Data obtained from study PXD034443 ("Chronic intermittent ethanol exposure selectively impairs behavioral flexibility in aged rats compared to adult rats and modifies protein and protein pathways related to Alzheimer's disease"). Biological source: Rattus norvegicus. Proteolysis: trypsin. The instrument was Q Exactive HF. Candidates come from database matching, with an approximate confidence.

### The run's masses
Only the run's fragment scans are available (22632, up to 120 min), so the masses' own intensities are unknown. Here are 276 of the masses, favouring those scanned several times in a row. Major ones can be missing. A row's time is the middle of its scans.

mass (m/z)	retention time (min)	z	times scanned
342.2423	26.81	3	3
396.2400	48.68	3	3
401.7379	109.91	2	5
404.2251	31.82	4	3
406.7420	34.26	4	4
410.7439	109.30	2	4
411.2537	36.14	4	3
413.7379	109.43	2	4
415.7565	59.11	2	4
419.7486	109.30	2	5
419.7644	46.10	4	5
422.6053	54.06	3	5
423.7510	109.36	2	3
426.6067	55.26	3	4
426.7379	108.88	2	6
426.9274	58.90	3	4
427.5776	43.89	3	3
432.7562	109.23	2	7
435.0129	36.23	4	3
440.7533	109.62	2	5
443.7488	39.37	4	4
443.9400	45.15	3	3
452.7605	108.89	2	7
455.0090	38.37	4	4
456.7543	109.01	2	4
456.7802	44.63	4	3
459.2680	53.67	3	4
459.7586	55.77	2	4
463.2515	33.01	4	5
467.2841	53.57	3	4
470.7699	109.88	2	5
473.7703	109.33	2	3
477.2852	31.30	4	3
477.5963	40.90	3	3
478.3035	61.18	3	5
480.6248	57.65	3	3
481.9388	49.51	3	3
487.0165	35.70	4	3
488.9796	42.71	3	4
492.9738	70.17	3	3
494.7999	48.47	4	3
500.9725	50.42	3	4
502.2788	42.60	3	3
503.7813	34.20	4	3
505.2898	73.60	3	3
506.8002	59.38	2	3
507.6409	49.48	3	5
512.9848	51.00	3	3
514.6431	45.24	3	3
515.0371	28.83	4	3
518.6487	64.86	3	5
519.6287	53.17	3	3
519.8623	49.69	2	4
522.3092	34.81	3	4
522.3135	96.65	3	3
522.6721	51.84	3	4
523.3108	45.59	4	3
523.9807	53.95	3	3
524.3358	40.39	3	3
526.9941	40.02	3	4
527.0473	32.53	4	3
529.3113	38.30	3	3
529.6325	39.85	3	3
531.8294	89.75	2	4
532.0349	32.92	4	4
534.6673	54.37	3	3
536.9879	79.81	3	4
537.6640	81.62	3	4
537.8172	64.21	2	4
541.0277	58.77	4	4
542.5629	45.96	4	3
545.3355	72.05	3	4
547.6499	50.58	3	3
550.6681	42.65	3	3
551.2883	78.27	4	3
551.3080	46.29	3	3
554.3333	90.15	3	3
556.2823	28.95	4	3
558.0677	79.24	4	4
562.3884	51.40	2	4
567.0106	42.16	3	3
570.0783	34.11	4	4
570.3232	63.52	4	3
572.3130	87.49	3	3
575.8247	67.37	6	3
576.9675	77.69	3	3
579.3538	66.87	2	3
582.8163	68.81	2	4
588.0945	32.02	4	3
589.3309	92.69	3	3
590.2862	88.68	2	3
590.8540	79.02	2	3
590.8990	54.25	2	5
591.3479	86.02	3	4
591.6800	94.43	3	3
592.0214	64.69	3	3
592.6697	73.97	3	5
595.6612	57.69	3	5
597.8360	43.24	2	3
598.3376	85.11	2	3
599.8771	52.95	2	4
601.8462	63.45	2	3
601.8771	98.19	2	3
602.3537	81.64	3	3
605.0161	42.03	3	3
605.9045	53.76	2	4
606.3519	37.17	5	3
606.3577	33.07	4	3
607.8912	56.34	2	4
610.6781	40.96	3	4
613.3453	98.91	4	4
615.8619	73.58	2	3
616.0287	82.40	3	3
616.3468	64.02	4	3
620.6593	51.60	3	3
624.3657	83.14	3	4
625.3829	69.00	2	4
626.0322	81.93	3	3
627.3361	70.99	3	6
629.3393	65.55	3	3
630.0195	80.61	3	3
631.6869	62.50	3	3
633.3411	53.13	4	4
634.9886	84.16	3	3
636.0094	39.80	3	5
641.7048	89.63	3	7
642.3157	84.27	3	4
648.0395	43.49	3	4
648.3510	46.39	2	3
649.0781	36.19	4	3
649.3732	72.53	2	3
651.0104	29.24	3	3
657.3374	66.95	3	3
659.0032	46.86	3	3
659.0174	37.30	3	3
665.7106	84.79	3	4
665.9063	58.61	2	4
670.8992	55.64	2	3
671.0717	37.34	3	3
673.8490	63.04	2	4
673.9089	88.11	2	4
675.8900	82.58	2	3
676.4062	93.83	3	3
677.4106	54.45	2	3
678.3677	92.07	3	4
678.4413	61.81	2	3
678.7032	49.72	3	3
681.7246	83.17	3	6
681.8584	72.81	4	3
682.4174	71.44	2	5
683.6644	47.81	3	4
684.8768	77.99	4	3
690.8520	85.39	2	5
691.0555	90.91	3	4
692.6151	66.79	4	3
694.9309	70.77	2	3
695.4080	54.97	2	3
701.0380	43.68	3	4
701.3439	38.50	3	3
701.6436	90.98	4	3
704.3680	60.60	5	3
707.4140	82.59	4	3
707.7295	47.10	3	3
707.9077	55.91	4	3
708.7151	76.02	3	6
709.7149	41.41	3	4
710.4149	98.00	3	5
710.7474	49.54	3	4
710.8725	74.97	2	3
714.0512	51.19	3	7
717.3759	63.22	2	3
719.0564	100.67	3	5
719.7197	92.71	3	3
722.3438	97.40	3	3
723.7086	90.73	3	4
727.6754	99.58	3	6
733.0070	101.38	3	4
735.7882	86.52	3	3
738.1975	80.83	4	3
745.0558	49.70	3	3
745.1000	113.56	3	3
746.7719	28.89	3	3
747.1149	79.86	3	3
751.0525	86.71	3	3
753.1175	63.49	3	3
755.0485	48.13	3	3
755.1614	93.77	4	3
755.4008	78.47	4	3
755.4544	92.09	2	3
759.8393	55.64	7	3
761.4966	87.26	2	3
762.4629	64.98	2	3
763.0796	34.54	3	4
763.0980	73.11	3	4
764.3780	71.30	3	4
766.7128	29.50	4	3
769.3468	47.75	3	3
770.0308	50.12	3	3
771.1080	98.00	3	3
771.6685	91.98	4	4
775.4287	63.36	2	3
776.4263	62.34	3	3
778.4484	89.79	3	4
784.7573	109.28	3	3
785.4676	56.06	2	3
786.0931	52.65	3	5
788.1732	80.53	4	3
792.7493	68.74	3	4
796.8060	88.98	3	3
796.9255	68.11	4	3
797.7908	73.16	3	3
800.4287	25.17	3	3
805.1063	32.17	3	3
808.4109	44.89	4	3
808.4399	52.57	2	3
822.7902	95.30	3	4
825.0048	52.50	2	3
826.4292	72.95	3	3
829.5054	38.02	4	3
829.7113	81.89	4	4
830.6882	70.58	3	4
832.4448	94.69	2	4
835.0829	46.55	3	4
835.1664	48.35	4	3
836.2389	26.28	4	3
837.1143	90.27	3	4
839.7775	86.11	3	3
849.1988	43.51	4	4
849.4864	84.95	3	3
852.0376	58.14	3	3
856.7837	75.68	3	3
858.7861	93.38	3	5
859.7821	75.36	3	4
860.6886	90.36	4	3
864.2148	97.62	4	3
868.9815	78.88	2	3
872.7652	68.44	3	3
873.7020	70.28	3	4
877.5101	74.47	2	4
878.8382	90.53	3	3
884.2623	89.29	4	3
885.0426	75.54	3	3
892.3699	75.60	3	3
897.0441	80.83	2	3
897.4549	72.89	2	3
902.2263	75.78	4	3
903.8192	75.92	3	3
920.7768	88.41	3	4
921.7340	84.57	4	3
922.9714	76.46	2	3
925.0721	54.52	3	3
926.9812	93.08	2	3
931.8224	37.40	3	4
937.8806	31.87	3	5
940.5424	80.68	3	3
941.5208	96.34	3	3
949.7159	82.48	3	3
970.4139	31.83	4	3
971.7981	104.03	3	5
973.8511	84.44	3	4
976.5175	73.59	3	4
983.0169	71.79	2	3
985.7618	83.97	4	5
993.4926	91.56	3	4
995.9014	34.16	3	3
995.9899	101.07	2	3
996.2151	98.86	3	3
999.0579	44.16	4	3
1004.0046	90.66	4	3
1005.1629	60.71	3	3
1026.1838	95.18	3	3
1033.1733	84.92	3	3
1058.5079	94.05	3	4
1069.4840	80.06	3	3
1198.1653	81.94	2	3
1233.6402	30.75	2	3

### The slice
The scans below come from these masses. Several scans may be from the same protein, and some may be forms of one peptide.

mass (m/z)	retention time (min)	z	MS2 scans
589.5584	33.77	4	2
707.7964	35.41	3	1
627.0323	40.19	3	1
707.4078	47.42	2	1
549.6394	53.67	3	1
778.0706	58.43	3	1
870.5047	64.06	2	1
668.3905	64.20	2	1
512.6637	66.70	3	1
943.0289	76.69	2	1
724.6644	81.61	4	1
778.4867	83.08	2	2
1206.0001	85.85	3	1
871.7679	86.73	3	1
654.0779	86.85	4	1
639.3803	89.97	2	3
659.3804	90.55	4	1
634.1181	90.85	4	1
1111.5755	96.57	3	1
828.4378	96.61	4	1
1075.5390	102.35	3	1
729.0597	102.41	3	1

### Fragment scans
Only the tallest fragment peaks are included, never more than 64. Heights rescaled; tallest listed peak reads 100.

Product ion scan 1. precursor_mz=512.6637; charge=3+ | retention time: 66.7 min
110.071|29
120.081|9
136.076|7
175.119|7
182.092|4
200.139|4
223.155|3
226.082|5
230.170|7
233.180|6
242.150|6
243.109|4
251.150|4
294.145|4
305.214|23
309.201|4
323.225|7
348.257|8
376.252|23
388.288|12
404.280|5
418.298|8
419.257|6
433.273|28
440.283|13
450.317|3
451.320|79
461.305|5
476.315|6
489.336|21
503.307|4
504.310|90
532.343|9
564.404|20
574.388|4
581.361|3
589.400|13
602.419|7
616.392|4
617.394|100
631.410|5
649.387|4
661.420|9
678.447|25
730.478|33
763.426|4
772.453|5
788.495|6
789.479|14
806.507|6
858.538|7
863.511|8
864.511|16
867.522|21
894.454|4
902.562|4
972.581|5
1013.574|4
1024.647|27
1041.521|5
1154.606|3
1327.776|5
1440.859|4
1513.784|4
Fragment annotation: LQ internal at 242.150 | QN internal at 243.109 | tag ion at 305.214 | b1 at 433.273 | y1 at 451.320 | a2 at 476.315 | b2 at 504.310 | y2 at 564.404 | a3 at 589.400 | b3 at 617.394 | y3-17 at 661.420 | y3 at 678.447 | b4 at 730.478 | y4-18 at 788.495 | y4-17 at 789.479 | y4 at 806.507 | b5 at 858.538 | y5-17 at 902.562 | b6 at 972.581
Sequence: [TMTpro]-QALLQNLK[TMTpro]
Posterior probability: 0.99
Other candidates: none
Source protein: Myosin phosphatase Rho interacting protein (Mprip, A0A0G2JUR5)

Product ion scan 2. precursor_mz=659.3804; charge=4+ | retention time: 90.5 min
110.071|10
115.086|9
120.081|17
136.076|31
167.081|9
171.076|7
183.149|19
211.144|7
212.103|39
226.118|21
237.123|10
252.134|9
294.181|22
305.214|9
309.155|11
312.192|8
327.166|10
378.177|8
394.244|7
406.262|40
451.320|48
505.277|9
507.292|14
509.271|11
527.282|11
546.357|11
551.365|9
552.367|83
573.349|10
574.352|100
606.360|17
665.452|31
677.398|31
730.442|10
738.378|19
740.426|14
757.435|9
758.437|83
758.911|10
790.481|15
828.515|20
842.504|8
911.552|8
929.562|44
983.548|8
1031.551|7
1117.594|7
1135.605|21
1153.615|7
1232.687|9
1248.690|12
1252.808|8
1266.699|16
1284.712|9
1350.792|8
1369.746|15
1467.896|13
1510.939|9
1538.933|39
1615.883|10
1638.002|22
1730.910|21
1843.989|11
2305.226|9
Fragment annotation: imm Y at 136.076 | IP-28 internal at 183.149 | IP internal at 211.144 | PN internal at 212.103 | PQ internal at 226.118 | PIT-18 internal at 294.181 | tag ion at 305.214 | PNP internal at 309.155 | PIT internal at 312.192 | PQT internal at 327.166 | b1 at 406.262 | y1 at 451.320 | PQTSI internal at 527.282 | a3 at 546.357 | y2 at 552.367 | b3 at 574.352 | y3 at 665.452 | a5 at 730.442 | b5-18 at 740.426 | b5 at 758.437 | y4 at 828.515 | y5-18 at 911.552 | y5 at 929.562 | b7 at 983.548 | b9-18 at 1153.615 | b10-18 at 1266.699 | b10 at 1284.712 | y9 at 1350.792
Sequence: [TMTpro]-TPAPSPQTSIPNPITYLTK[TMTpro]
Posterior probability: 0.99
Other candidates: none
Source protein: NADH dehydrogenase [ubiquinone] 1 beta subcomplex subunit 10 (Ndufb10, A6HCX0)

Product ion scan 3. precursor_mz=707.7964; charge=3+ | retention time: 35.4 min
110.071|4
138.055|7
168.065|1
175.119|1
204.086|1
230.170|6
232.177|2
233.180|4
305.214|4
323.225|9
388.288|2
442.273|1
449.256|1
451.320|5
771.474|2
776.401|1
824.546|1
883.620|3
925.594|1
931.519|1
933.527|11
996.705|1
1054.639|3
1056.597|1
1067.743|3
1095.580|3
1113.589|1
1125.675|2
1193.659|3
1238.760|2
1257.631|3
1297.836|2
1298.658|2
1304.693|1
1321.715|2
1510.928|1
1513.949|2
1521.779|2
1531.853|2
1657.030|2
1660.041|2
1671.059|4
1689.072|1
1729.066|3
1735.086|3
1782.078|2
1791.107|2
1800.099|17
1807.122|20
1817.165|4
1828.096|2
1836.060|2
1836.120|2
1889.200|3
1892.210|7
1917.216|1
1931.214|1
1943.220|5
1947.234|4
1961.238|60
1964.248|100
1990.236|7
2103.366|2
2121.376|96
Fragment annotation: tag ion at 305.214 | y1 at 451.320 | b2 at 824.546 | y2 at 883.620 | b3 at 925.594 | y3 at 996.705 | b4 at 1054.639 | y4 at 1067.743 | b5 at 1125.675 | b6 at 1238.760 | y6 at 1297.836 | b7 at 1671.059 | precursor at 2121.376
Sequence: [TMTpro]-SK[TMTpro]TEALK[TMTpro]K[TMTpro]
Posterior probability: 0.90
Other candidates: none
Source protein: Coatomer subunit beta (Copb1, P23514)

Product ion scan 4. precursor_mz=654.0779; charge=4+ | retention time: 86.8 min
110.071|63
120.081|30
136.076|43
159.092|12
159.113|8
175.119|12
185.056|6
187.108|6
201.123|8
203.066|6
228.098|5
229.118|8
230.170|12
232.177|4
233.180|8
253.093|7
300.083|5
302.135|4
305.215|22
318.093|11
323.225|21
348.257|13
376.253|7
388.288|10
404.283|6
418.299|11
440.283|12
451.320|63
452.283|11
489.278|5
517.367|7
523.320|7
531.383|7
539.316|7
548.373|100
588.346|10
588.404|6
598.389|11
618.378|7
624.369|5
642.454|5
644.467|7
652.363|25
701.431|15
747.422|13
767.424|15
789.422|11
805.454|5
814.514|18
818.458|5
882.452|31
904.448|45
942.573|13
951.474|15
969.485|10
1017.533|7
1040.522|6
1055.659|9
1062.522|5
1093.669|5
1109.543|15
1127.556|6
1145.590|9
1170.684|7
Fragment annotation: imm F at 120.081 | imm Y at 136.076 | DSD-18 internal at 300.083 | SVD internal at 302.135 | tag ion at 305.215 | DSD internal at 318.093 | y1 at 451.320 | b1 at 452.283 | b2 at 539.316 | y2 at 548.373 | b4 at 767.424 | b5 at 882.452 | b6-18 at 951.474 | b6 at 969.485 | b7 at 1040.522 | b8-18 at 1109.543 | b8 at 1127.556
Sequence: [TMTpro]-FSDLDSASVDSDMYDLPK[TMTpro]
Posterior probability: 0.99
Other candidates: none
Source protein: Emerin (Emd, Q63190)

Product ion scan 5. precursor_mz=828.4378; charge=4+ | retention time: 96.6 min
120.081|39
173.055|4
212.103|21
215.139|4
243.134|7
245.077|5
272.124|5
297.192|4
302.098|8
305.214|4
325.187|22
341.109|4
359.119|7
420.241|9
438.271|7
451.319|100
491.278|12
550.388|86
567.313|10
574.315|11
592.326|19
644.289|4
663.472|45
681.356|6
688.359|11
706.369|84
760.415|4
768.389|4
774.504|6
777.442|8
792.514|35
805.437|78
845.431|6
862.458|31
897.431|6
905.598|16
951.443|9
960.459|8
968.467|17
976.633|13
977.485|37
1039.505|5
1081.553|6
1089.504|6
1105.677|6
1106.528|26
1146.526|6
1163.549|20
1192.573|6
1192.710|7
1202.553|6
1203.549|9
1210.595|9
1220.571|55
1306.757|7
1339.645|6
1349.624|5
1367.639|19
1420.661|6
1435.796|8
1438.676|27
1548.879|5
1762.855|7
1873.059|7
Fragment annotation: imm F at 120.081 | GD internal at 173.055 | PN internal at 212.103 | LE-28 internal at 215.139 | LE internal at 243.134 | DE internal at 245.077 | VGD internal at 272.124 | GDE internal at 302.098 | tag ion at 305.214 | PNI internal at 325.187 | GDEG internal at 359.119 | b1 at 420.241 | PNIL internal at 438.271 | y1 at 451.319 | b2 at 491.278 | y2 at 550.388 | PNILE internal at 567.313 | b3-18 at 574.315 | b3 at 592.326 | y3 at 663.472 | PNILEN internal at 681.356 | b4-18 at 688.359 | b4 at 706.369 | y4-18 at 774.504 | a5 at 777.442 | y4 at 792.514 | b5 at 805.437 | b6-17 at 845.431 | b6 at 862.458 | y5 at 905.598 | b7-17 at 960.459 | y6 at 976.633 | b7 at 977.485 | b8-17 at 1089.504 | y7 at 1105.677 | b8 at 1106.528 | b9-17 at 1146.526 | b9 at 1163.549 | a10 at 1192.573 | y8 at 1192.710 | b10-18 at 1202.553 | b10-17 at 1203.549 | b10 at 1220.571 | y9 at 1306.757 | a11 at 1339.645 | b11-18 at 1349.624 | b11 at 1367.639 | b12-18 at 1420.661 | y10 at 1435.796 | b12 at 1438.676 | y11 at 1548.879 | b15 at 1762.855 | y14 at 1873.059
Sequence: [TMTpro]-DATNVGDEGGFAPNILENSEALELVK[TMTpro]
Posterior probability: 0.99
Other candidates: none
Source protein: Gamma-enolase (Eno2, P07323)

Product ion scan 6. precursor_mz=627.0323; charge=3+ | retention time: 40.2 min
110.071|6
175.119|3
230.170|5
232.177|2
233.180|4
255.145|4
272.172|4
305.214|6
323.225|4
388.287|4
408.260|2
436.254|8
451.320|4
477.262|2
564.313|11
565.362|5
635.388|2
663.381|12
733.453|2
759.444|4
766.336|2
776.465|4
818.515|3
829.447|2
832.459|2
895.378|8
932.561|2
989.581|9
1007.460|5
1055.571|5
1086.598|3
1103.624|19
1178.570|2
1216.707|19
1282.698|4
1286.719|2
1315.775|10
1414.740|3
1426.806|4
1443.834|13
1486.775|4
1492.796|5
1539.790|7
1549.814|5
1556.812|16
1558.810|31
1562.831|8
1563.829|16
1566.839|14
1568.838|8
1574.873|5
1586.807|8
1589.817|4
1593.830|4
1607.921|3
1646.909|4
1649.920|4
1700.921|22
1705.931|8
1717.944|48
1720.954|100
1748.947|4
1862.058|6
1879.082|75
Fragment annotation: y1 at 175.119 | y2-17 at 255.145 | y2 at 272.172 | tag ion at 305.214 | a1 at 408.260 | b1 at 436.254 | b2 at 564.313 | a3 at 635.388 | b3 at 663.381 | b4-17 at 759.444 | b4 at 776.465 | y5 at 818.515 | y6 at 932.561 | y7 at 989.581 | y8-17 at 1086.598 | y8 at 1103.624 | y9 at 1216.707 | y10 at 1315.775 | y11-17 at 1426.806 | y11 at 1443.834 | b10 at 1607.921 | precursor at 1879.082
Sequence: [TMTpro]-MQVLNGNGGK[TMTpro]PR
Posterior probability: 0.99
Other candidates: none
Source protein: Connector enhancer of kinase suppressor of ras 2 (Cnksr2, Q9Z1T4)

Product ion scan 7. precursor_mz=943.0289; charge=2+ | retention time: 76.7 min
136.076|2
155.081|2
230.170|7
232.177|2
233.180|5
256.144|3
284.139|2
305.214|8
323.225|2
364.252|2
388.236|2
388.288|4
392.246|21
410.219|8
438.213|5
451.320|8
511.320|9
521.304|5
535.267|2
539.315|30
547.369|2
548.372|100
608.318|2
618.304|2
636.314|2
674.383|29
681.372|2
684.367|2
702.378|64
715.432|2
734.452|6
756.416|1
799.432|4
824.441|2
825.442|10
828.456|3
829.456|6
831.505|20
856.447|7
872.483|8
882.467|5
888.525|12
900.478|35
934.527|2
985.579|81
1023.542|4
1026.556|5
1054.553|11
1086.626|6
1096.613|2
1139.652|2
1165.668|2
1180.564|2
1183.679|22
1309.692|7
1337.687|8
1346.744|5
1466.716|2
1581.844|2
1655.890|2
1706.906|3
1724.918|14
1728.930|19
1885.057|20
Fragment annotation: imm Y at 136.076 | PG internal at 155.081 | PW-28 internal at 256.144 | PW internal at 284.139 | tag ion at 305.214 | a1 at 364.252 | b1 at 392.246 | PGPW internal at 438.213 | y1 at 451.320 | a2 at 511.320 | b2-18 at 521.304 | PGPWP internal at 535.267 | b2 at 539.315 | y2 at 548.372 | PTPGPW internal at 636.314 | a3 at 674.383 | b3-18 at 684.367 | b3 at 702.378 | y3 at 734.452 | b4 at 799.432 | y4 at 831.505 | a5 at 872.483 | b5-18 at 882.467 | y5 at 888.525 | b5 at 900.478 | y6 at 985.579 | a7 at 1026.556 | b7 at 1054.553 | y7 at 1086.626 | y8-18 at 1165.668 | y8 at 1183.679 | a9 at 1309.692 | b9 at 1337.687 | y9 at 1346.744 | precursor at 1885.057
Sequence: [TMTpro]-SFYPTPGPWPK[TMTpro]
Posterior probability: 0.99
Other candidates: none
Source protein: MTCL family member 3 (Mtcl3, A0ABK0L8H3)

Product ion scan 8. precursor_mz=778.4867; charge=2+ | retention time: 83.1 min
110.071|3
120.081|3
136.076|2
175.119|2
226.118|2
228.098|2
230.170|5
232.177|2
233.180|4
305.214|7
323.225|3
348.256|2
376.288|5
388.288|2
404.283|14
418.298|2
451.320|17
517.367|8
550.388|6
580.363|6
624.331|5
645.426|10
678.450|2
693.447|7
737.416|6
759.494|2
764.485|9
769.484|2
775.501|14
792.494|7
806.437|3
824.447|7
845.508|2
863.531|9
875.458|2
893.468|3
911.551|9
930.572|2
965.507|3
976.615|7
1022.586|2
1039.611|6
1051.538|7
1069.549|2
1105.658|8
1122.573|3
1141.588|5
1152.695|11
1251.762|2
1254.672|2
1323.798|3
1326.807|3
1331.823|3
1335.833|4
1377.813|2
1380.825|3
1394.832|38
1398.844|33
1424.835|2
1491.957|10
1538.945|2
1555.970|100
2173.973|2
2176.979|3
Fragment annotation: imm F at 120.081 | tag ion at 305.214 | a1 at 376.288 | b1 at 404.283 | y1 at 451.320 | b2 at 517.367 | y2 at 580.363 | b3 at 645.426 | y3 at 693.447 | y4 at 764.485 | precursor-18(2+) at 769.484 | b4 at 792.494 | b5 at 863.531 | y5 at 911.551 | b6 at 976.615 | y6-17 at 1022.586 | y6 at 1039.611 | b7 at 1105.658 | y7 at 1152.695 | precursor at 1555.970
Sequence: [TMTpro]-VLQFALEK[TMTpro]
Posterior probability: 0.99
Other candidates: none
Source protein: RNA helicase (Rig1, A0A8I6GKW7)
Likely also present: [TMTpro]-FGDLSSASAIMGNPQVK[TMTpro] (3+), giving y2 at 550.388 | b3 at 624.331 | y3 at 678.450 | b4 at 737.416 | y4 at 775.501 | b5 at 824.447 | b8 at 1069.549

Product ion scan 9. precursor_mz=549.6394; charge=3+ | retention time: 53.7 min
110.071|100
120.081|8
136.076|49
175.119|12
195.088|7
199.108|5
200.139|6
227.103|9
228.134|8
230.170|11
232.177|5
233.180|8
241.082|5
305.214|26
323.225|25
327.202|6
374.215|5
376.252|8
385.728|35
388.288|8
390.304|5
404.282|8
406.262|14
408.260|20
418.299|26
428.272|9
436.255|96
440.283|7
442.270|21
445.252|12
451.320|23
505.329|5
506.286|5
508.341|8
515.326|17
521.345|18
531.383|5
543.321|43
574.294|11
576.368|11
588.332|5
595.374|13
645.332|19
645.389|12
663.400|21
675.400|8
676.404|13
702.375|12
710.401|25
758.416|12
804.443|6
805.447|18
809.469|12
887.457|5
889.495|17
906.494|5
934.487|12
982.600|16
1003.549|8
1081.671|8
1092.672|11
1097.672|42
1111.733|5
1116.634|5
Fragment annotation: y1 at 175.119 | tag ion at 305.214 | y4 at 374.215 | b1 at 404.282 | y5 at 445.252 | b2 at 505.329 | y6 at 574.294 | b3 at 576.368 | y7 at 645.332 | b4-18 at 645.389 | b4 at 663.400 | y8 at 758.416 | y9 at 887.457 | b6 at 889.495
Sequence: [TMTpro]-VTASPELAEAAAGR
Posterior probability: 0.90
Other candidates: none
Source protein: Ubiquitin carboxyl-terminal hydrolase (Mindy2, A0ABK0M6W4)

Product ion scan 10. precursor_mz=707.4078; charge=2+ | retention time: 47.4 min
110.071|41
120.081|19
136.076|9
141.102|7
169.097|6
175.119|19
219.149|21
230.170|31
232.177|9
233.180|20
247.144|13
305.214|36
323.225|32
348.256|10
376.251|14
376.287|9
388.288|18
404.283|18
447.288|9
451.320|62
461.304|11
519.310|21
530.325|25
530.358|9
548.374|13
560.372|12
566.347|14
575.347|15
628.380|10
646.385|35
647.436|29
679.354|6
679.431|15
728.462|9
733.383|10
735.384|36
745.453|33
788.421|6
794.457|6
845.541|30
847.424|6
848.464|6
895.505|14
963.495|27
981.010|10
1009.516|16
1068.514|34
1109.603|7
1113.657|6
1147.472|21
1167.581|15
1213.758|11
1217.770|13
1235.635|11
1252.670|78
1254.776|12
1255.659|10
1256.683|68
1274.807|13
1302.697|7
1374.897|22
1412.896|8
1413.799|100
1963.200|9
Fragment annotation: tag ion at 305.214 | a1 at 376.287 | b1 at 404.283 | y1 at 451.320 | b2 at 519.310 | y2 at 566.347 | y3 at 679.431 | b4 at 735.384 | y4 at 794.457 | b5 at 848.464 | y5 at 895.505 | b6 at 963.495 | precursor at 1413.799
Sequence: [TMTpro]-VDTDIDK[TMTpro]
Posterior probability: 0.99
Other candidates: none
Source protein: DNA-directed RNA polymerase II subunit GRINL1A (Polr2m, Q91XQ4)

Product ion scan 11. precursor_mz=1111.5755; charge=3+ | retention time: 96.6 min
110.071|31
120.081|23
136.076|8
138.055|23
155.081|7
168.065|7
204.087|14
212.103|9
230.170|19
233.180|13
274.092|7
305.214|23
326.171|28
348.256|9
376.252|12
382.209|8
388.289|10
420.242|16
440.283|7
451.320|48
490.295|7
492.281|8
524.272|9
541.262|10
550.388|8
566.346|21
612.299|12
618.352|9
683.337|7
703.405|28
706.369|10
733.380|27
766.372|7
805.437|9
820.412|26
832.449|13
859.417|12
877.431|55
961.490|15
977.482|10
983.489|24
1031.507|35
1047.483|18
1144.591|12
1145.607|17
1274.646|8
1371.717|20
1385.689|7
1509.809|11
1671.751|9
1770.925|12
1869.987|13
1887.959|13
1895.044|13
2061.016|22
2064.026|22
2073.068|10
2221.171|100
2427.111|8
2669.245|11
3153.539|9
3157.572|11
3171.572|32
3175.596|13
Fragment annotation: imm F at 120.081 | tag ion at 305.214 | b1 at 420.242 | y1 at 451.320 | y2 at 550.388 | b4 at 706.369 | b5 at 805.437 | b7 at 977.482 | y14 at 1895.044
Sequence: [TMTpro]-DATNVGDEGGFAPNILENSEALELVK[TMTpro], carrying a sodium ion in place of a proton (+21.982 Da) at an undetermined site
Posterior probability: 0.40
Other candidates: none
Source protein: Gamma-enolase (Eno2, P07323), if the peptide is right

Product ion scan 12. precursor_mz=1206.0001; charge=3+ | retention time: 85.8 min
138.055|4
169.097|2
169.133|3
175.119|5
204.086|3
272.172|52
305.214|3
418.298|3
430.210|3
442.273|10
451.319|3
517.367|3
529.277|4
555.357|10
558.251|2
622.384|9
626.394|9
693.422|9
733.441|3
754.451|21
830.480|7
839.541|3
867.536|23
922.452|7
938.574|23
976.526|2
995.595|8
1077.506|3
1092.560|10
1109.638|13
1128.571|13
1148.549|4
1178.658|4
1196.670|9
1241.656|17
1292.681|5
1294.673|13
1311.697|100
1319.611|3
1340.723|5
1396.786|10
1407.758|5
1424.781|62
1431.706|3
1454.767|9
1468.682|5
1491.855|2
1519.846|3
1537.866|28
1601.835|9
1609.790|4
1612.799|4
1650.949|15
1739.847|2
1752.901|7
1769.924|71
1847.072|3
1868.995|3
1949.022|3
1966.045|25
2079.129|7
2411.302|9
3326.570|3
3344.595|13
Fragment annotation: PA internal at 169.097 | tag ion at 305.214 | PAFN internal at 430.210 | b1 at 442.273 | y1 at 451.319 | PAFNV internal at 529.277 | b2 at 555.357 | y3 at 622.384 | b3 at 626.394 | y4 at 693.422 | b4 at 754.451 | y5 at 830.480 | a5 at 839.541 | b5 at 867.536 | b6 at 938.574 | b7 at 995.595 | b8 at 1109.638 | y9 at 1128.571 | b9-18 at 1178.658 | b9 at 1196.670 | y10 at 1241.656 | b10-17 at 1294.673 | b10 at 1311.697 | y11 at 1340.723 | a11 at 1396.786 | b11-17 at 1407.758 | b11 at 1424.781 | y12 at 1454.767 | b12-18 at 1519.846 | b12 at 1537.866 | y13 at 1601.835 | b13 at 1650.949 | y15-17 at 1752.901 | y15 at 1769.924 | b15 at 1847.072 | y16 at 1868.995 | y17-17 at 1949.022 | y17 at 1966.045 | y18 at 2079.129
Sequence: [TMTpro]-HIAQLAGNSDLILPVPAFNVIN[Ammonia-loss]GGSHAGNK[TMTpro]
Posterior probability: 0.70
Other candidates: none
Source protein: Gamma-enolase (Eno2, P07323), if the peptide is right

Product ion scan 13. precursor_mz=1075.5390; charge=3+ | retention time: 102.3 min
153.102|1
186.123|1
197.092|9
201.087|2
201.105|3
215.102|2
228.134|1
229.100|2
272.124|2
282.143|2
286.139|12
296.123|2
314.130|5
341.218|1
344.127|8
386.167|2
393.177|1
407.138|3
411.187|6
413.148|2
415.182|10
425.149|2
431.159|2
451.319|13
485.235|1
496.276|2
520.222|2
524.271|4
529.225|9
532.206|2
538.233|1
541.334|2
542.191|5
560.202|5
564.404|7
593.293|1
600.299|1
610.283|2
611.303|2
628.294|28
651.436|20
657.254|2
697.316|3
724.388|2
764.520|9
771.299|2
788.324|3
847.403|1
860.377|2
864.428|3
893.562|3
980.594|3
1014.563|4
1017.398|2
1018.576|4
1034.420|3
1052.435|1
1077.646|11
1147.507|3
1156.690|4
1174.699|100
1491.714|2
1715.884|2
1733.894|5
Fragment annotation: b2-18 at 197.092 | AE internal at 201.087 | PM-28 internal at 201.105 | b2 at 215.102 | IN internal at 228.134 | PM internal at 229.100 | AAE internal at 272.124 | PPS internal at 282.143 | b3 at 286.139 | LIN internal at 341.218 | PMD internal at 344.127 | AAEN internal at 386.167 | C[Carbamidomethyl]YT-18 internal at 407.138 | SEPP internal at 411.187 | b4 at 415.182 | C[Carbamidomethyl]YT internal at 425.149 | PMDS internal at 431.159 | y1 at 451.319 | PPSEI internal at 524.271 | b5 at 529.225 | C[Carbamidomethyl]YTL internal at 538.233 | PMDSE internal at 560.202 | y2 at 564.404 | a6 at 600.299 | b6-18 at 610.283 | PPSEIS internal at 611.303 | b6 at 628.294 | y3 at 651.436 | PMDSEP internal at 657.254 | y4 at 764.520 | b7-17 at 771.299 | b7 at 788.324 | y5 at 893.562 | y6 at 980.594 | b9-18 at 1034.420 | b9 at 1052.435 | y7 at 1077.646 | b10-18 at 1147.507 | y8-18 at 1156.690 | y8 at 1174.699 | b13 at 1491.714 | y13-18 at 1715.884 | y13 at 1733.894
Sequence: [Acetyl]-TAAENVC[Carbamidomethyl]YTLINVPMDSEPPSEISLK[TMTpro]
Posterior probability: 0.99
Other candidates: none
Source protein: Coatomer subunit beta (Copb1, P23514)

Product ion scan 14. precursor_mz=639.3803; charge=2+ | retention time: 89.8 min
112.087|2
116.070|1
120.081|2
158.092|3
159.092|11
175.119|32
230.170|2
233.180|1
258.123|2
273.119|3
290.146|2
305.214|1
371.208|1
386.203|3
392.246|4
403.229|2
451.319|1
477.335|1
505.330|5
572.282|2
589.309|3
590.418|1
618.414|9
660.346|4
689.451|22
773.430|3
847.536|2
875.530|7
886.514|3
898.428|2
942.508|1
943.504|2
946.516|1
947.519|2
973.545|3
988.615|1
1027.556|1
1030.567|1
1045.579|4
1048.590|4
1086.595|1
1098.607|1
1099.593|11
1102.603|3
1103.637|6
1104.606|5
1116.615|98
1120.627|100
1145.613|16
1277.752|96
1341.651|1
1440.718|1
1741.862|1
Fragment annotation: imm R-17 at 112.087 | y1-17 at 158.092 | imm W at 159.092 | y1 at 175.119 | y2-17 at 273.119 | y2 at 290.146 | tag ion at 305.214 | LAW internal at 371.208 | y3-17 at 386.203 | b1 at 392.246 | y3 at 403.229 | a2 at 477.335 | b2 at 505.330 | y4-17 at 572.282 | y4 at 589.309 | a3 at 590.418 | b3 at 618.414 | y5 at 660.346 | b4 at 689.451 | y6 at 773.430 | a5 at 847.536 | b5 at 875.530 | y7 at 886.514 | b6 at 988.615 | b7 at 1103.637 | precursor at 1277.752
Sequence: [TMTpro]-SLLAWLDR
Posterior probability: 0.99
Other candidates: none
Source protein: Connector enhancer of kinase suppressor of ras 2 (Cnksr2, Q9Z1T4)

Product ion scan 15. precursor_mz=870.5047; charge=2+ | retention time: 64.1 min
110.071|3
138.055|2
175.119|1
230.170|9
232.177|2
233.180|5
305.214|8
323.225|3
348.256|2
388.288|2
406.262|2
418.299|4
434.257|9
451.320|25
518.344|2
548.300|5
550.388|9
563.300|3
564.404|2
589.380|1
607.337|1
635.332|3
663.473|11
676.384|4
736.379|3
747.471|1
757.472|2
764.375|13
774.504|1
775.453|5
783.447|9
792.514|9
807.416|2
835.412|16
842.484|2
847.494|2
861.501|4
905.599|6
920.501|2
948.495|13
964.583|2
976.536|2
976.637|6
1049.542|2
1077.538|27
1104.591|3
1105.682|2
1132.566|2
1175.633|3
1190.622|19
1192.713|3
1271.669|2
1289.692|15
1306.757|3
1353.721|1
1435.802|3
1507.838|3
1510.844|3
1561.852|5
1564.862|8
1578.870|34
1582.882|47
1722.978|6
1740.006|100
Compared with scan 5, this peptide measures about 1570.73 Da lighter. The peaks in common include scan 5's y2, y3, y4, y5, y6, y7, y8 and y9.
Fragment annotation: tag ion at 305.214 | a1 at 406.262 | b1 at 434.257 | y1 at 451.320 | b2 at 548.300 | y2 at 550.388 | a3 at 607.337 | b3 at 635.332 | y3 at 663.473 | a4 at 736.379 | b4 at 764.375 | y4-18 at 774.504 | y4 at 792.514 | a5 at 807.416 | b5 at 835.412 | precursor-18(2+) at 861.501 | y5 at 905.599 | a6 at 920.501 | b6 at 948.495 | y6 at 976.637 | a7 at 1049.542 | b7 at 1077.538 | y7 at 1105.682 | b8 at 1190.622 | y8 at 1192.713 | b9-18 at 1271.669 | b9 at 1289.692 | y9 at 1306.757 | precursor at 1740.006
Sequence: [TMTpro]-ENSEALELVK[TMTpro]
Posterior probability: 0.99
Other candidates: none
Source protein: Gamma-enolase (Eno2, P07323)

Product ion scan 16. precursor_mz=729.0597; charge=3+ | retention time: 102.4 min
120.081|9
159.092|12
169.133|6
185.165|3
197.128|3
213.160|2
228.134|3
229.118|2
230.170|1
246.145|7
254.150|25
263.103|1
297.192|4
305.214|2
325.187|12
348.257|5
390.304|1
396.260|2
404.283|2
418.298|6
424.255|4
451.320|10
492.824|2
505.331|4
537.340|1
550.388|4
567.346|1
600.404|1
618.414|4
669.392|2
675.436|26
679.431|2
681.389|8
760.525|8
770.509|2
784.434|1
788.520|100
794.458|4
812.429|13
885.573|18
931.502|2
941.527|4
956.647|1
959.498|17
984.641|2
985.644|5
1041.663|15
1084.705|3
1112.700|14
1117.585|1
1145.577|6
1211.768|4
Fragment annotation: imm F at 120.081 | imm W at 159.092 | tag ion at 305.214 | b1 at 404.283 | y1 at 451.320 | y2 at 550.388 | b2 at 567.346 | y3 at 679.431 | b3 at 681.389 | a4 at 784.434 | y4 at 794.458 | b4 at 812.429 | a5 at 931.502 | y5 at 941.527 | b5 at 959.498 | a6 at 1117.585 | b6 at 1145.577
Sequence: [TMTpro]-VYNMFWVFDEVK[TMTpro]
Posterior probability: 0.99
Other candidates: none
Source protein: ATP-binding cassette sub-family D member 2 (Abcd2, Q9QY44)

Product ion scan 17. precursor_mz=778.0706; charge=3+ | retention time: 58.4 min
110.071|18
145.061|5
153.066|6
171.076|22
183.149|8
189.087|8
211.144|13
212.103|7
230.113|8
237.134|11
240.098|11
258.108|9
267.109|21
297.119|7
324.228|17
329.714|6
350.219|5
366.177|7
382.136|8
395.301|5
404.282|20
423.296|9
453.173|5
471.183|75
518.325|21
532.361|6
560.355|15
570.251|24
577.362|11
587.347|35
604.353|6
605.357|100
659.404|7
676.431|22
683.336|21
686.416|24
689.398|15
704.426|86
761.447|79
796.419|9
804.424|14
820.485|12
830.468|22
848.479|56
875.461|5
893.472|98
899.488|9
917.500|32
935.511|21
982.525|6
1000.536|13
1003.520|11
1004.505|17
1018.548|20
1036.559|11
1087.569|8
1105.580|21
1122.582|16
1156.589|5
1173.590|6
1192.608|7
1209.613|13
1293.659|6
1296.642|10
Fragment annotation: imm H at 110.071 | GS internal at 145.061 | ST-18 internal at 171.076 | PL-28 internal at 183.149 | ST internal at 189.087 | PL internal at 211.144 | TQ-18 internal at 212.103 | TQ internal at 230.113 | VH internal at 237.134 | HE internal at 267.109 | PLL internal at 324.228 | LVH internal at 350.219 | VHE internal at 366.177 | HED internal at 382.136 | b1 at 404.282 | PLLV internal at 423.296 | y4-18 at 453.173 | y4 at 471.183 | b2 at 518.325 | PLLVH internal at 560.355 | y5 at 570.251 | a3 at 577.362 | b3-18 at 587.347 | b3 at 605.357 | a4 at 676.431 | y6 at 683.336 | b4-18 at 686.416 | PLLVHE internal at 689.398 | b4 at 704.426 | b5 at 761.447 | y7 at 796.419 | a6 at 820.485 | b6-18 at 830.468 | b6 at 848.479 | y8-18 at 875.461 | y8 at 893.472 | b7-18 at 917.500 | b7 at 935.511 | y9-18 at 1003.520 | y9-17 at 1004.505 | b8-18 at 1018.548 | b8 at 1036.559 | b9-18 at 1105.580 | y10 at 1122.582 | b10-18 at 1192.608 | y11 at 1209.613 | b11-18 at 1293.659 | y12 at 1296.642
Sequence: [TMTpro]-VNSVGSSTSSTQPLLVHEDA
Posterior probability: 0.99
Other candidates: none
Source protein: Mast/stem cell growth factor receptor (Kit, Q63116)

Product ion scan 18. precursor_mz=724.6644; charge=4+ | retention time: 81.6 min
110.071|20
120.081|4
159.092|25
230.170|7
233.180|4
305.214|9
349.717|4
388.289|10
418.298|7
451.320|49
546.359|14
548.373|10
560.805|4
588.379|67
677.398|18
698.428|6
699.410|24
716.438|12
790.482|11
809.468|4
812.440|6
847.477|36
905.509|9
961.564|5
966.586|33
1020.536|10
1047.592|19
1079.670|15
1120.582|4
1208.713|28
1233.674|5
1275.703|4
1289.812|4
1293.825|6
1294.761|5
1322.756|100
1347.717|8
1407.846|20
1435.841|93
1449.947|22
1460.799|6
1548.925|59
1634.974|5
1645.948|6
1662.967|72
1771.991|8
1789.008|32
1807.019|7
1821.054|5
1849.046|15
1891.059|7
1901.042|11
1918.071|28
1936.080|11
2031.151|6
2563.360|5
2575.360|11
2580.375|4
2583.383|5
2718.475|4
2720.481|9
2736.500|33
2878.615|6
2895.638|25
Fragment annotation: imm H at 110.071 | imm W at 159.092 | tag ion at 305.214 | y1 at 451.320 | y2 at 588.379 | y3-18 at 698.428 | y3-17 at 699.410 | y3 at 716.438 | y4 at 847.477 | b3 at 966.586 | y6 at 1047.592 | b4 at 1079.670 | b5 at 1208.713 | y7 at 1233.674 | a6 at 1294.761 | b6 at 1322.756 | y8 at 1347.717 | a7 at 1407.846 | b7 at 1435.841 | y9 at 1460.799 | b8 at 1548.925 | a9 at 1634.974 | b9-17 at 1645.948 | b9 at 1662.967 | a10 at 1821.054 | b10 at 1849.046 | b11-18 at 1918.071 | b11 at 1936.080 | b12-18 at 2031.151 | precursor at 2895.638
Sequence: [TMTpro]-K[TMTpro]NDIENILNWSIMQHK[TMTpro]
Posterior probability: 0.99
Other candidates: none
Source protein: Cytoplasmic aconitate hydratase (Aco1, Q63270)

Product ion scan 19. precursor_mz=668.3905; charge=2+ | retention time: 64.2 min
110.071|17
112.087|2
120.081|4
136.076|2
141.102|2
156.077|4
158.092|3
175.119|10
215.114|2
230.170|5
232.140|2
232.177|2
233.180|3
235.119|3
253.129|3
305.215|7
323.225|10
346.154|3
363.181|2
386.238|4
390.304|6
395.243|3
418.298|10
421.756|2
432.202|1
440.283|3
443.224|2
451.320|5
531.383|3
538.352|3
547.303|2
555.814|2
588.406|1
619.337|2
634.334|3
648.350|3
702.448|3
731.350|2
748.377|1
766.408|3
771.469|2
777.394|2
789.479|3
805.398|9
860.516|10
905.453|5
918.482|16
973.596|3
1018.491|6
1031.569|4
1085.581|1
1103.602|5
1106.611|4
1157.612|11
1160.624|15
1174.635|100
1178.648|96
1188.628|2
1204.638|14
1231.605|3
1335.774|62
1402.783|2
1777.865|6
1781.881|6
Fragment annotation: imm R-17 at 112.087 | y1-17 at 158.092 | y1 at 175.119 | y2-17 at 215.114 | y2 at 232.140 | tag ion at 305.215 | y3-17 at 346.154 | y3 at 363.181 | a1 at 390.304 | b1 at 418.298 | b2 at 531.383 | y5 at 547.303 | b3 at 588.406 | y6 at 634.334 | b4 at 702.448 | y7-17 at 731.350 | y7 at 748.377 | b5-18 at 771.469 | b5 at 789.479 | y8 at 805.398 | b6 at 860.516 | y9 at 918.482 | b7 at 973.596 | precursor at 1335.774
Sequence: [TMTpro]-ILGNSALMGR
Posterior probability: 0.99
Other candidates: none
Source protein: RIMS-binding protein 2 (Rimbp2, Q9JIR1)

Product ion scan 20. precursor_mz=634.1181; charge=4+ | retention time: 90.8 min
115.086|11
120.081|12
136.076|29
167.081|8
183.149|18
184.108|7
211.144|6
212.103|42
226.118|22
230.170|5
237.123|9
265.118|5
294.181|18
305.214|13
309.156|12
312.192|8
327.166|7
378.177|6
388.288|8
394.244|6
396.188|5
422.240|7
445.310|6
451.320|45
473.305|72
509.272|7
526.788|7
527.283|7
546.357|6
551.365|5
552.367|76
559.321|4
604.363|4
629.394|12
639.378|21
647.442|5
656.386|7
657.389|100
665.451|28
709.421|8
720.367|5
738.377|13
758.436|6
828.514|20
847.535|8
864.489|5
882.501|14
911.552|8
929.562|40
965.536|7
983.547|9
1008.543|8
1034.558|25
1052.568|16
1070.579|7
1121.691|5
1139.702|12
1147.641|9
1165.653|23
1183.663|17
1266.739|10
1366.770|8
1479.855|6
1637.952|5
Against scan 2, this peptide measures about 101.05 Da lighter. The peaks in common include that scan's y1, y2, y3, y4 and y5. Shifted by that mass: scan 2's b3 to 473.305 (b2 here), b5 to 657.389 (b4 here), b7 to 882.501 (b6 here), b10 to 1183.663 (b9 here).
Fragment annotation: imm Y at 136.076 | IP-28 internal at 183.149 | PN-28 internal at 184.108 | IP internal at 211.144 | PN internal at 212.103 | PQ internal at 226.118 | TY-28 internal at 237.123 | TY internal at 265.118 | PIT-18 internal at 294.181 | tag ion at 305.214 | PNP internal at 309.156 | PIT internal at 312.192 | PQT internal at 327.166 | IPNP internal at 422.240 | a2 at 445.310 | y1 at 451.320 | b2 at 473.305 | PQTSI internal at 527.283 | y2 at 552.367 | a4 at 629.394 | b4-18 at 639.378 | y3-18 at 647.442 | b4 at 657.389 | y3 at 665.451 | y4 at 828.514 | b6-18 at 864.489 | b6 at 882.501 | y5-18 at 911.552 | y5 at 929.562 | b7-18 at 965.536 | b7 at 983.547 | b8-18 at 1052.568 | b8 at 1070.579 | y7-18 at 1121.691 | y7 at 1139.702 | b9-18 at 1165.653 | b9 at 1183.663
Sequence: [TMTpro]-PAPSPQTSIPNPITYLTK[TMTpro]
Posterior probability: 0.99
Other candidates: none
Source protein: NADH dehydrogenase [ubiquinone] 1 beta subcomplex subunit 10 (Ndufb10, A6HCX0)

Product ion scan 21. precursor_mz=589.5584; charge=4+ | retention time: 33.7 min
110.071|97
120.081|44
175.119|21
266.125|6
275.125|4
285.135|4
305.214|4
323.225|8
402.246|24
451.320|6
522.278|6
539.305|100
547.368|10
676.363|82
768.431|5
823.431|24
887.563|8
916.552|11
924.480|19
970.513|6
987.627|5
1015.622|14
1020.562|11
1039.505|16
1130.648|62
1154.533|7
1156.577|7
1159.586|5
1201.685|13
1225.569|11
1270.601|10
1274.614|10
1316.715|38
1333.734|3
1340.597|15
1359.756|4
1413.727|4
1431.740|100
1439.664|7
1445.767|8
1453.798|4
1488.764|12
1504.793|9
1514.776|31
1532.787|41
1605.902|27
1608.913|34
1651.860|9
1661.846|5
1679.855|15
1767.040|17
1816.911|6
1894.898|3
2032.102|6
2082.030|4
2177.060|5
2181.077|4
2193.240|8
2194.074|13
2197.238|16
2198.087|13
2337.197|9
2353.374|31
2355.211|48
Fragment annotation: imm H at 110.071 | imm F at 120.081 | y1 at 175.119 | HQ internal at 266.125 | HH internal at 275.125 | FH internal at 285.135 | tag ion at 305.214 | y3 at 402.246 | y4-17 at 522.278 | y4 at 539.305 | y5 at 676.363 | y6 at 823.431 | b6 at 916.552 | y7 at 924.480 | a7 at 987.627 | b7 at 1015.622 | y8 at 1039.505 | b8 at 1130.648 | y9 at 1154.533 | b9 at 1201.685 | y10 at 1225.569 | b10 at 1316.715 | y11 at 1340.597 | b11-18 at 1413.727 | b11 at 1431.740 | y12 at 1439.664 | a12 at 1504.793 | b12-18 at 1514.776 | b12 at 1532.787 | a13 at 1651.860 | b13-18 at 1661.846 | b13 at 1679.855 | b14 at 1816.911 | y17 at 1894.898 | b16 at 2082.030 | precursor at 2355.211
Sequence: [TMTpro]-RPGTSLVDADDTFHHQVR
Posterior probability: 0.99
Other candidates: none
Source protein: Emerin (Emd, Q63190)

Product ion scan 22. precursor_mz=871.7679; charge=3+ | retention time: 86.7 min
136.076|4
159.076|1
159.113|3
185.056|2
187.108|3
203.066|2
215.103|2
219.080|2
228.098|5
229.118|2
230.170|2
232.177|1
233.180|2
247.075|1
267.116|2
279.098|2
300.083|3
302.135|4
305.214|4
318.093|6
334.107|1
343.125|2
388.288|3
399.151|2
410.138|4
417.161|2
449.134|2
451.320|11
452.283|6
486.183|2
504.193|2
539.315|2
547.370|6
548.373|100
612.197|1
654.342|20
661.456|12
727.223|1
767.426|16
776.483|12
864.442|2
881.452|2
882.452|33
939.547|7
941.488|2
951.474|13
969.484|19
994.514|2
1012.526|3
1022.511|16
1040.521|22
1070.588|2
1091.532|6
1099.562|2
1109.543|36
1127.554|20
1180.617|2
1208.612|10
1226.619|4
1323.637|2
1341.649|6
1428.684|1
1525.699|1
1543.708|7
The same neutral mass as scan 4, at another charge and at about the same time. Shared peaks include scan 4's b2, b4, b5, b6, b7, b8, y1 and y2.
Fragment annotation: imm Y at 136.076 | SA internal at 159.076 | SV-28 internal at 159.113 | SD-18 internal at 185.056 | SV internal at 187.108 | SD internal at 203.066 | VD internal at 215.103 | DM-28 internal at 219.080 | DL internal at 229.118 | DM internal at 247.075 | YD internal at 279.098 | DSD-18 internal at 300.083 | SVD internal at 302.135 | tag ion at 305.214 | DSD internal at 318.093 | SDM internal at 334.107 | DMY internal at 410.138 | VDSD internal at 417.161 | DSDM internal at 449.134 | y1 at 451.320 | b1 at 452.283 | b2 at 539.315 | y2 at 548.373 | b3 at 654.342 | y3 at 661.456 | b4 at 767.426 | y4 at 776.483 | b5-18 at 864.442 | b5 at 882.452 | y5 at 939.547 | a6 at 941.488 | b6-18 at 951.474 | b6 at 969.484 | a7 at 1012.526 | b7-18 at 1022.511 | b7 at 1040.521 | y6 at 1070.588 | a8 at 1099.562 | b8-18 at 1109.543 | b8 at 1127.554 | b9-18 at 1208.612 | b9 at 1226.619 | b10-18 at 1323.637 | b10 at 1341.649 | b11 at 1428.684 | b12-18 at 1525.699 | b12 at 1543.708
Sequence: [TMTpro]-FSDLDSASVDSDMYDLPK[TMTpro]
Posterior probability: 0.99
Other candidates: none
Source protein: Emerin (Emd, Q63190)

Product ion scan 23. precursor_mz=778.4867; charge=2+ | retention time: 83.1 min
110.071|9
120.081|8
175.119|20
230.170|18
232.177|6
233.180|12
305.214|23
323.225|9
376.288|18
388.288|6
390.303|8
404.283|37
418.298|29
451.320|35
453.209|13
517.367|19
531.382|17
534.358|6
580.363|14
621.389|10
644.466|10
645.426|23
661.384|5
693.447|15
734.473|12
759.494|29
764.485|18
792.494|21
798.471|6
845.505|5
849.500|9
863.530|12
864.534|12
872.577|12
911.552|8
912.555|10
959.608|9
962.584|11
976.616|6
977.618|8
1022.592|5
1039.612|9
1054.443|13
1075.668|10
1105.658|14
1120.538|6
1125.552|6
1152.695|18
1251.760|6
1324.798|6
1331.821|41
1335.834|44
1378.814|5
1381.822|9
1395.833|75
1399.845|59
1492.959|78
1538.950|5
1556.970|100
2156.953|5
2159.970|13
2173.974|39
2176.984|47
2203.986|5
Same precursor as scan 8 and at about the same time. Recurring here: scan 8's b7, y1, y2, y3, y4, y5, y6 and y7.
Fragment annotation: imm F at 120.081 | tag ion at 305.214 | a1 at 376.288 | b1 at 404.283 | y1 at 451.320 | b2 at 517.367 | y2 at 580.363 | b3 at 645.426 | y3 at 693.447 | y4 at 764.485 | b4 at 792.494 | b5 at 863.530 | b5 13C at 864.534 | y5 at 911.552 | b6 at 976.616 | y6-17 at 1022.592 | y6 at 1039.612 | b7 at 1105.658 | y7 at 1152.695
Sequence: [TMTpro]-VLQFALEK[TMTpro]
Posterior probability: 0.99
Other candidates: none
Source protein: RNA helicase (Rig1, A0A8I6GKW7)

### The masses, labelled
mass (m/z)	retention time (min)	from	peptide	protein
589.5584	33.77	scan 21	[TMTpro]-RPGTSLVDADDTFHHQVR	Emd
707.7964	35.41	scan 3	[TMTpro]-SK[TMTpro]TEALK[TMTpro]K[TMTpro]	Copb1
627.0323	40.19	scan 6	[TMTpro]-MQVLNGNGGK[TMTpro]PR	Cnksr2
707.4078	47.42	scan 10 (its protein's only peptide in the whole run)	[TMTpro]-VDTDIDK[TMTpro]	Polr2m (rests on one peptide)
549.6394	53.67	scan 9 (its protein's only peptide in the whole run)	[TMTpro]-VTASPELAEAAAGR	Mindy2 (rests on one peptide)
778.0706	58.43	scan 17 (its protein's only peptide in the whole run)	[TMTpro]-VNSVGSSTSSTQPLLVHEDA	Kit (rests on one peptide)
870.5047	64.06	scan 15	[TMTpro]-ENSEALELVK[TMTpro]	Eno2
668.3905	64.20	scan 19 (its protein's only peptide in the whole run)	[TMTpro]-ILGNSALMGR	Rimbp2 (rests on one peptide)
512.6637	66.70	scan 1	[TMTpro]-QALLQNLK[TMTpro]	Mprip
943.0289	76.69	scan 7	[TMTpro]-SFYPTPGPWPK[TMTpro]	Mtcl3
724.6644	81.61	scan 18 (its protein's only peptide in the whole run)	[TMTpro]-K[TMTpro]NDIENILNWSIMQHK[TMTpro]	Aco1 (rests on one peptide)
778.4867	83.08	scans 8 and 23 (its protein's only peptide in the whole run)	[TMTpro]-VLQFALEK[TMTpro]	Rig1 (rests on one peptide)
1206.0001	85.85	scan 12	[TMTpro]-HIAQLAGNSDLILPVPAFNVIN[Ammonia-loss]GGSHAGNK[TMTpro] (uncertain)	Eno2, if the peptide is right
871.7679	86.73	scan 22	[TMTpro]-FSDLDSASVDSDMYDLPK[TMTpro]	Emd
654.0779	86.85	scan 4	[TMTpro]-FSDLDSASVDSDMYDLPK[TMTpro]	Emd
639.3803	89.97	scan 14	[TMTpro]-SLLAWLDR	Cnksr2
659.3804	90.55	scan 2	[TMTpro]-TPAPSPQTSIPNPITYLTK[TMTpro]	Ndufb10
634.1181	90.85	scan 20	[TMTpro]-PAPSPQTSIPNPITYLTK[TMTpro]	Ndufb10
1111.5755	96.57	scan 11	[TMTpro]-DATNVGDEGGFAPNILENSEALELVK[TMTpro], carrying a sodium ion in place of a proton (+21.982 Da) at an undetermined site (only a guess)	Eno2, if the peptide is right
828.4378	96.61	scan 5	[TMTpro]-DATNVGDEGGFAPNILENSEALELVK[TMTpro]	Eno2
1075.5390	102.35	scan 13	[Acetyl]-TAAENVC[Carbamidomethyl]YTLINVPMDSEPPSEISLK[TMTpro]	Copb1
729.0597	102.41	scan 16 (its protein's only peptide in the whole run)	[TMTpro]-VYNMFWVFDEVK[TMTpro]	Abcd2 (rests on one peptide)

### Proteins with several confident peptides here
- Scans 2 and 20: 2 peptides of NADH dehydrogenase [ubiquinone] 1 beta subcomplex subunit 10 (Ndufb10, A6HCX0). These scans cover residues 17-35 of its 176 residues.
- Scans 3 and 13: 2 peptides of Coatomer subunit beta (Copb1, P23514). These scans cover residues 2-27 and 37-44 of its 953 residues.
- Scans 4, 21 and 22: 2 peptides of Emerin (Emd, Q63190). These scans cover residues 62-79 and 120-137 of its 260 residues.
- Scans 5 and 15: 2 peptides of Gamma-enolase (Eno2, P07323). These scans cover residues 203-228 of its 434 residues. Scans 11 and 12 may belong here too.
- Scans 6 and 14: 2 peptides of Connector enhancer of kinase suppressor of ras 2 (Cnksr2, Q9Z1T4). These scans cover residues 137-144 and 832-843 of its 1032 residues.